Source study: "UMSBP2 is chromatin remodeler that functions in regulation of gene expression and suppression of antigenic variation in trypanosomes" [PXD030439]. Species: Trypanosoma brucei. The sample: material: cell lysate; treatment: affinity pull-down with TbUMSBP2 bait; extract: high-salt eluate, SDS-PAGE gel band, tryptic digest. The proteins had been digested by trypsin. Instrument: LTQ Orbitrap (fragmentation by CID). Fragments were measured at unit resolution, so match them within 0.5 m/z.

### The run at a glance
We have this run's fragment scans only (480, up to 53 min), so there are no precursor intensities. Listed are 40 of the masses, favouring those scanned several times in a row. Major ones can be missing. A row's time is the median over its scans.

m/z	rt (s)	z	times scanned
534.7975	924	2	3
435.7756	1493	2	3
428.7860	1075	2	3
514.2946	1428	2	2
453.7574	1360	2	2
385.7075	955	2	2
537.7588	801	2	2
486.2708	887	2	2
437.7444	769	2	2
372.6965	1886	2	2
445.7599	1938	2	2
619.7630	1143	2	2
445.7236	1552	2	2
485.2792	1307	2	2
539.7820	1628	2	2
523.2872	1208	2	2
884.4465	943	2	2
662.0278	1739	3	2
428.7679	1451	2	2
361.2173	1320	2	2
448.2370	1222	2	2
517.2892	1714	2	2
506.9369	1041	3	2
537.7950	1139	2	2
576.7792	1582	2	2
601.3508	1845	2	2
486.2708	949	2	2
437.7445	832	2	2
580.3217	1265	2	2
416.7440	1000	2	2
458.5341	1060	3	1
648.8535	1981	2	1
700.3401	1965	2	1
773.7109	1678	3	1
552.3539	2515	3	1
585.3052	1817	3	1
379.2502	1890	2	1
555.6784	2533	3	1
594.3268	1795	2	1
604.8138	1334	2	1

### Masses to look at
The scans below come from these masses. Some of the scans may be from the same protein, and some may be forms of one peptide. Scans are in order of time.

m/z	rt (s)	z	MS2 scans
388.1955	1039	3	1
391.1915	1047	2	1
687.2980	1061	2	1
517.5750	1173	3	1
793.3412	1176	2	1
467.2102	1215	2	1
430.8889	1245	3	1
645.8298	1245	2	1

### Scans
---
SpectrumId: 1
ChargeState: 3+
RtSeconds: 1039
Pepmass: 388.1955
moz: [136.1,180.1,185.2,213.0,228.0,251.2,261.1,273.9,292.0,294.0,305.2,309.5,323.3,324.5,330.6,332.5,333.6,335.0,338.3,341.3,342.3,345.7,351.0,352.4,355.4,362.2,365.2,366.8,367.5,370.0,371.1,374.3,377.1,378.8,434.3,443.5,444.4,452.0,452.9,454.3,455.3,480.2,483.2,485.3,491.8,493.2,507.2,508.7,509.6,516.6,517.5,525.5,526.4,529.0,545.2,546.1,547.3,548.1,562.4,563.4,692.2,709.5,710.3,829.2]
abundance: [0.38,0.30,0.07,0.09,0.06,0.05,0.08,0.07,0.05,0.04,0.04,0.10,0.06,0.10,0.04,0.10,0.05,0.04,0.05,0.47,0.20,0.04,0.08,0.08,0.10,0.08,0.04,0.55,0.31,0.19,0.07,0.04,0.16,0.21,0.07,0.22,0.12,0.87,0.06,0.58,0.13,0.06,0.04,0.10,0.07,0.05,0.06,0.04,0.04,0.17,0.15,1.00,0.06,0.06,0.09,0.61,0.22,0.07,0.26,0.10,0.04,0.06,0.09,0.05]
Matches: {"IM[Oxidation]GNNYIHGK": "99%"}
Assignments: 136.1 -> imm(Y) | 261.1 -> b2 | 309.5 -> y5²⁺ | 341.3 -> y3 | 355.4 -> b6²⁺ | 452.0 -> y8²⁺ | 454.3 -> y4 | 455.3 -> y4 13C | 480.2 -> b8²⁺ | 508.7 -> b9²⁺ | 525.5 -> y9²⁺ | 546.1 -> b5 | 547.3 -> b5 13C

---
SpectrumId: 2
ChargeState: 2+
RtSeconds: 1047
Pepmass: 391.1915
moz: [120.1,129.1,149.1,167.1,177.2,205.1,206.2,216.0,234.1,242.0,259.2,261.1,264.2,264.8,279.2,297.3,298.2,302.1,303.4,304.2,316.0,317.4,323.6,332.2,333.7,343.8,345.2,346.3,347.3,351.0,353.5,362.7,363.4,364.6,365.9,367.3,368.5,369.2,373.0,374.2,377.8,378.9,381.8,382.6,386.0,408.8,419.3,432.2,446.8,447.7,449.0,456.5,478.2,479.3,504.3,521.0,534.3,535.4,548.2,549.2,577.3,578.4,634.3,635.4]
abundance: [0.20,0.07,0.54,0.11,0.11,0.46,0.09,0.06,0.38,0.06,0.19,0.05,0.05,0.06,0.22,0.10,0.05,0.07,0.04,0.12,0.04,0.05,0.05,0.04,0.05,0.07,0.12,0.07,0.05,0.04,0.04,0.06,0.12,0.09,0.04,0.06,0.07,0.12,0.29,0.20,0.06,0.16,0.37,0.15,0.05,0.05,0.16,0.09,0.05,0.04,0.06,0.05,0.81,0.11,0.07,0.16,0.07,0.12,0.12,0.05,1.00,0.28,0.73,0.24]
Matches: {"FGVDESK": "98%"}
Assignments: 177.2 -> a2 | 205.1 -> b2 | 234.1 -> y2 | 304.2 -> b3 | 345.2 -> y3-H2O | 381.8 -> parent-H2O²⁺ | 419.3 -> b4 | 478.2 -> y4 | 479.3 -> y4 13C | 548.2 -> b5 | 549.2 -> b5 13C | 577.3 -> y5 | 578.4 -> y5 13C | 634.3 -> y6 | 635.4 -> y6 13C

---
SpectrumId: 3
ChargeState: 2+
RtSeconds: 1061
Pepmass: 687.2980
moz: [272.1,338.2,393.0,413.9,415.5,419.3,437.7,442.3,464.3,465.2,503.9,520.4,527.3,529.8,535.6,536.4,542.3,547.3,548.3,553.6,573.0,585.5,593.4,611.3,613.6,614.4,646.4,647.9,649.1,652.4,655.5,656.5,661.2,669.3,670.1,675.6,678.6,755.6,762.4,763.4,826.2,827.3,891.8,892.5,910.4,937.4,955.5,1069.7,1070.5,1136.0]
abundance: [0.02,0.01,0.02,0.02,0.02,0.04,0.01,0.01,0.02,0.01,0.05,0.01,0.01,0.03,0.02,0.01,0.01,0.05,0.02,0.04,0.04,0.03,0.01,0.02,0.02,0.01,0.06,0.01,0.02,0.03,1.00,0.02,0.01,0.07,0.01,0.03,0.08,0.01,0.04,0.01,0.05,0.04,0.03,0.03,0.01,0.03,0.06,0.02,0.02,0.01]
Matches: {"FGVDESKM[Oxidation]C[Carbamidomethyl]ER": "99%"}
Assignments: 419.3 -> b4 | 464.3 -> y3 | 585.5 -> y9²⁺ | 611.3 -> y4 | 678.6 -> parent-H2O²⁺ | 826.2 -> y6 | 892.5 -> b8-H2O | 937.4 -> y7-H2O | 955.5 -> y7

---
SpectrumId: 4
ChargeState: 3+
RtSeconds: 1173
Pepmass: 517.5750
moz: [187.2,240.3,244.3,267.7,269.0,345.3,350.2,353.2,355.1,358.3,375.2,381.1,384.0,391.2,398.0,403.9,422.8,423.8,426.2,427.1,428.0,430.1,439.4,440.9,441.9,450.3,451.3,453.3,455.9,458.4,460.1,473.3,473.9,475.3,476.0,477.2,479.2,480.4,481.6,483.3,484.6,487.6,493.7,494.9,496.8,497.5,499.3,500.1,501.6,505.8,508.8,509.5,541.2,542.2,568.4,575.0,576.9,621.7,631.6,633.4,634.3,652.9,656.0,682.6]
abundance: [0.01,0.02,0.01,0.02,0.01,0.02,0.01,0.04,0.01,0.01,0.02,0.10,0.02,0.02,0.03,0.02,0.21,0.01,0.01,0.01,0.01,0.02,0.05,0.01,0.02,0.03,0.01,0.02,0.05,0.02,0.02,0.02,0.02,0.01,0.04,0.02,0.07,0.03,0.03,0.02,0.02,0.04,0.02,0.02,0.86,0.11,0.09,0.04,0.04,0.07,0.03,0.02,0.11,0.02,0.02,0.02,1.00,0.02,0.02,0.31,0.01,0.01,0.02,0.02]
Matches: {"EGVLC[Carbamidomethyl]DENM[Oxidation]RGVR": "95%"}
Assignments: 381.1 -> b4-H2O | 422.8 -> y10³⁺ | 439.4 -> y7²⁺ | 496.8 -> y8²⁺ | 541.2 -> b5-H2O | 542.2 -> b5-H2O 13C | 576.9 -> y9²⁺ | 633.4 -> y10²⁺

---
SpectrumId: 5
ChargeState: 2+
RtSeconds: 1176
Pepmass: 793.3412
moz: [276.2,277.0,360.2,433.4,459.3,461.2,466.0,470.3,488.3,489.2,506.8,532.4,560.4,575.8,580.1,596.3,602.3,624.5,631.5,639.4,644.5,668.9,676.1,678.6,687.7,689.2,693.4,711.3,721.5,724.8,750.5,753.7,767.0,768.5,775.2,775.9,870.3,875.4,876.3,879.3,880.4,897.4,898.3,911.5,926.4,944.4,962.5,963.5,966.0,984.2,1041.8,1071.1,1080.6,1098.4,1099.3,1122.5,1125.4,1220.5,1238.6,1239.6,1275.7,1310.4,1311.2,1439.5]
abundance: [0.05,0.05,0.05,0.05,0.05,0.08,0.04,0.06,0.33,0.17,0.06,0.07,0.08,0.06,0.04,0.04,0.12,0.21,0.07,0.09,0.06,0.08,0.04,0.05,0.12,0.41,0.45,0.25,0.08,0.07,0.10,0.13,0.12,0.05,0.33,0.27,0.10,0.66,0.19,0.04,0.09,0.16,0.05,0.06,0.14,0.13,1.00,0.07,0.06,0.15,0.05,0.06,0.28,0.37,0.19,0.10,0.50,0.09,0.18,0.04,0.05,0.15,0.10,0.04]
Matches: {"AEM[Oxidation]LYSGESNPDEK": "99%"}
Assignments: 276.2 -> y2 | 461.2 -> b4 | 470.3 -> y4-H2O | 488.3 -> y4 | 596.3 -> a5 | 602.3 -> y5 | 689.2 -> y6 | 693.4 -> y12²⁺ or b6-H2O | 711.3 -> b6 | 768.5 -> b7 | 875.4 -> y8 | 876.3 -> y8 13C | 879.3 -> b8-H2O | 897.4 -> b8 | 898.3 -> b8 13C | 944.4 -> y9-H2O | 962.5 -> y9 | 963.5 -> y9 13C | 1080.6 -> b10-H2O | 1098.4 -> b10 | 1099.3 -> b10 13C | 1125.4 -> y10 | 1220.5 -> y11-H2O | 1238.6 -> y11 | 1239.6 -> y11 13C | 1439.5 -> b13

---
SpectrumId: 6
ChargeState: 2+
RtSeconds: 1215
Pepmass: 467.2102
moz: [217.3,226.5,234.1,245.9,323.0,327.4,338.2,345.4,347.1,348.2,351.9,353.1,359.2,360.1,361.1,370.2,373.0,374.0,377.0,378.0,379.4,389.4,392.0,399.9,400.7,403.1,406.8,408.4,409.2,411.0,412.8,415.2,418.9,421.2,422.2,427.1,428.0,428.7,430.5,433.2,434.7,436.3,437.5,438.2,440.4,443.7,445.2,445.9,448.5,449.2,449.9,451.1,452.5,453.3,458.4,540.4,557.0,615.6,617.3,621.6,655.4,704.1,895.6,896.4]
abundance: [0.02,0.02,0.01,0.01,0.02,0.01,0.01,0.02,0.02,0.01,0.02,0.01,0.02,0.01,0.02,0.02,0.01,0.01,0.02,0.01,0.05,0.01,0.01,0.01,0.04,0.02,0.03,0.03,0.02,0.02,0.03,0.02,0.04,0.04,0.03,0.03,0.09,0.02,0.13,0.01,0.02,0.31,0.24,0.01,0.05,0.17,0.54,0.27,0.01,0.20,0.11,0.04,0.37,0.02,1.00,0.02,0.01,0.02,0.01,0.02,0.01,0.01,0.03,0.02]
Matches: none found

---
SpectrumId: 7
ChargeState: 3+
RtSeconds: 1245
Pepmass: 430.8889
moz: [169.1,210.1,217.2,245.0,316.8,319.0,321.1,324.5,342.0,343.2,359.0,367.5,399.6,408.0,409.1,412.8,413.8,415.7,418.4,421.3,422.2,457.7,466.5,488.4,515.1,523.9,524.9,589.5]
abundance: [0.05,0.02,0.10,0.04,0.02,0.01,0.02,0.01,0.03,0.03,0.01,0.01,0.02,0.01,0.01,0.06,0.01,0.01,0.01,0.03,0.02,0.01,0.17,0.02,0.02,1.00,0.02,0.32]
Matches: {"IMDTRADEIAR": "98%"}
Assignments: 217.2 -> a2 | 245.0 -> b2 | 466.5 -> b8²⁺ or y8²⁺ | 523.9 -> y9²⁺ | 589.5 -> y10²⁺

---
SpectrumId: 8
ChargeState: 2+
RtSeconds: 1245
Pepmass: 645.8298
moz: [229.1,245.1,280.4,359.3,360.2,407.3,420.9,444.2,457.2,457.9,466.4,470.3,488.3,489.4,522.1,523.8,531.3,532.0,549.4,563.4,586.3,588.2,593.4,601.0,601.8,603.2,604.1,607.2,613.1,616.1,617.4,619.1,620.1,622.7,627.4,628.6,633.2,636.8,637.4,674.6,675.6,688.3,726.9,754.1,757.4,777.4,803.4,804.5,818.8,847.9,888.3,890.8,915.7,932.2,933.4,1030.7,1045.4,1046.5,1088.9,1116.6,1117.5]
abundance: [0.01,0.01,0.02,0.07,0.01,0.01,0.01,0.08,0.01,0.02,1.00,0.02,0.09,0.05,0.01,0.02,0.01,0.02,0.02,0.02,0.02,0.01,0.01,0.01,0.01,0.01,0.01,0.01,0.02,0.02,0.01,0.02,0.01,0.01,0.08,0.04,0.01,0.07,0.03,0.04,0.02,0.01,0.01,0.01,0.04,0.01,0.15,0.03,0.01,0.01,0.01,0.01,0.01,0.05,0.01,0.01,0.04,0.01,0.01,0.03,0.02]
Matches: {"IMDTRADEIAR": "99%"}
Assignments: 359.3 -> y3 | 466.4 -> y8²⁺ | 470.3 -> y4-H2O | 488.3 -> y4 | 636.8 -> parent-H2O²⁺ | 803.4 -> b7 | 804.5 -> b7 13C | 932.2 -> b8 | 933.4 -> b8 13C | 1045.4 -> b9 | 1116.6 -> b10 | 1117.5 -> b10 13C

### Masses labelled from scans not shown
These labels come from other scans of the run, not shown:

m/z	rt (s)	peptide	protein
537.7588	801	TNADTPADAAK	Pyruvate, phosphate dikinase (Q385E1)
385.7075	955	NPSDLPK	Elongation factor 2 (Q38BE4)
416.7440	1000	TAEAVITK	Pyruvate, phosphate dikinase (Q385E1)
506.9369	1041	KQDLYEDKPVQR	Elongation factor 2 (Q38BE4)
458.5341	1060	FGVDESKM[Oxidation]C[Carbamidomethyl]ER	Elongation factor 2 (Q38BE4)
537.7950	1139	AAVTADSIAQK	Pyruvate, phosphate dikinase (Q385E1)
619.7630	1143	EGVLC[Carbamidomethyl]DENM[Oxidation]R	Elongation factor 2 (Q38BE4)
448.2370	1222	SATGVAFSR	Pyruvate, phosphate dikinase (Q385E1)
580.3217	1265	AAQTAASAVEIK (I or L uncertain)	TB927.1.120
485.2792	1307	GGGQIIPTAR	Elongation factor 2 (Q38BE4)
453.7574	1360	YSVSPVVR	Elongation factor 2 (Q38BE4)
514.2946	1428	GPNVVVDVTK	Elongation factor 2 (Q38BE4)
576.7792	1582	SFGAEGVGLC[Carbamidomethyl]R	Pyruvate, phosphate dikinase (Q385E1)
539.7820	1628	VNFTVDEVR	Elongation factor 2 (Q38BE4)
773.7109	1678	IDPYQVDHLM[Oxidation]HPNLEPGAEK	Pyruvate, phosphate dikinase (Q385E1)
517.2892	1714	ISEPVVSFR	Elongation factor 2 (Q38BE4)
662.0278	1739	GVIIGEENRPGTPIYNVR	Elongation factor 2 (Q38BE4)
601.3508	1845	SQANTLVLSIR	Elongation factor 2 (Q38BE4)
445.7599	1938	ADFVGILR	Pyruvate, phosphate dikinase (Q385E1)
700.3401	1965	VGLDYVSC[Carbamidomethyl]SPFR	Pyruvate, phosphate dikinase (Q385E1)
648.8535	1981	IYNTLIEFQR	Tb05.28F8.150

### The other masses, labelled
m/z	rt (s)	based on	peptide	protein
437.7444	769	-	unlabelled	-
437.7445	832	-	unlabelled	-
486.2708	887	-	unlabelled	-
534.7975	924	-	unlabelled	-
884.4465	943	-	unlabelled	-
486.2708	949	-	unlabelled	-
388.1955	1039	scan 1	IM[Oxidation]GNNYIHGK	Elongation factor 2 (Q38BE4)
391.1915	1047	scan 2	FGVDESK	Elongation factor 2 (Q38BE4)
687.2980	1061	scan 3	FGVDESKM[Oxidation]C[Carbamidomethyl]ER	Elongation factor 2 (Q38BE4)
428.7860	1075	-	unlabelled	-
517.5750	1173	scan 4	EGVLC[Carbamidomethyl]DENM[Oxidation]RGVR	Elongation factor 2 (Q38BE4)
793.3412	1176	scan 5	AEM[Oxidation]LYSGESNPDEK	Elongation factor 2 (Q38BE4)
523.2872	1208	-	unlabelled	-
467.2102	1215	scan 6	unlabelled	-
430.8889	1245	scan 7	IMDTRADEIAR	Elongation factor 2 (Q38BE4)
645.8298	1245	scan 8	IMDTRADEIAR	Elongation factor 2 (Q38BE4)
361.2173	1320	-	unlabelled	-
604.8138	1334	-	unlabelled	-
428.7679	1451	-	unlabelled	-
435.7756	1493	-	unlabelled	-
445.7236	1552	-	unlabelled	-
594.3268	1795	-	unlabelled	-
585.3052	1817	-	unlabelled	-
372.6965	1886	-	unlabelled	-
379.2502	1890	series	probably a PEG-type polymer or detergent, in a series 44.026 Da apart in neutral mass	-
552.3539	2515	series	probably a PEG-type polymer or detergent, in a series 44.026 Da apart in neutral mass	-
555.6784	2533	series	probably a PEG-type polymer or detergent, in a series 44.026 Da apart in neutral mass	-

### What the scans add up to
- Scans 1, 2, 3, 4, 5, 7 and 8: 6 peptides of Elongation factor 2 (Tb10.70.2650, Q38BE4). These scans cover residues 56-66, 231-241, 351-364, 413-422 and 677-689 of its 846 residues.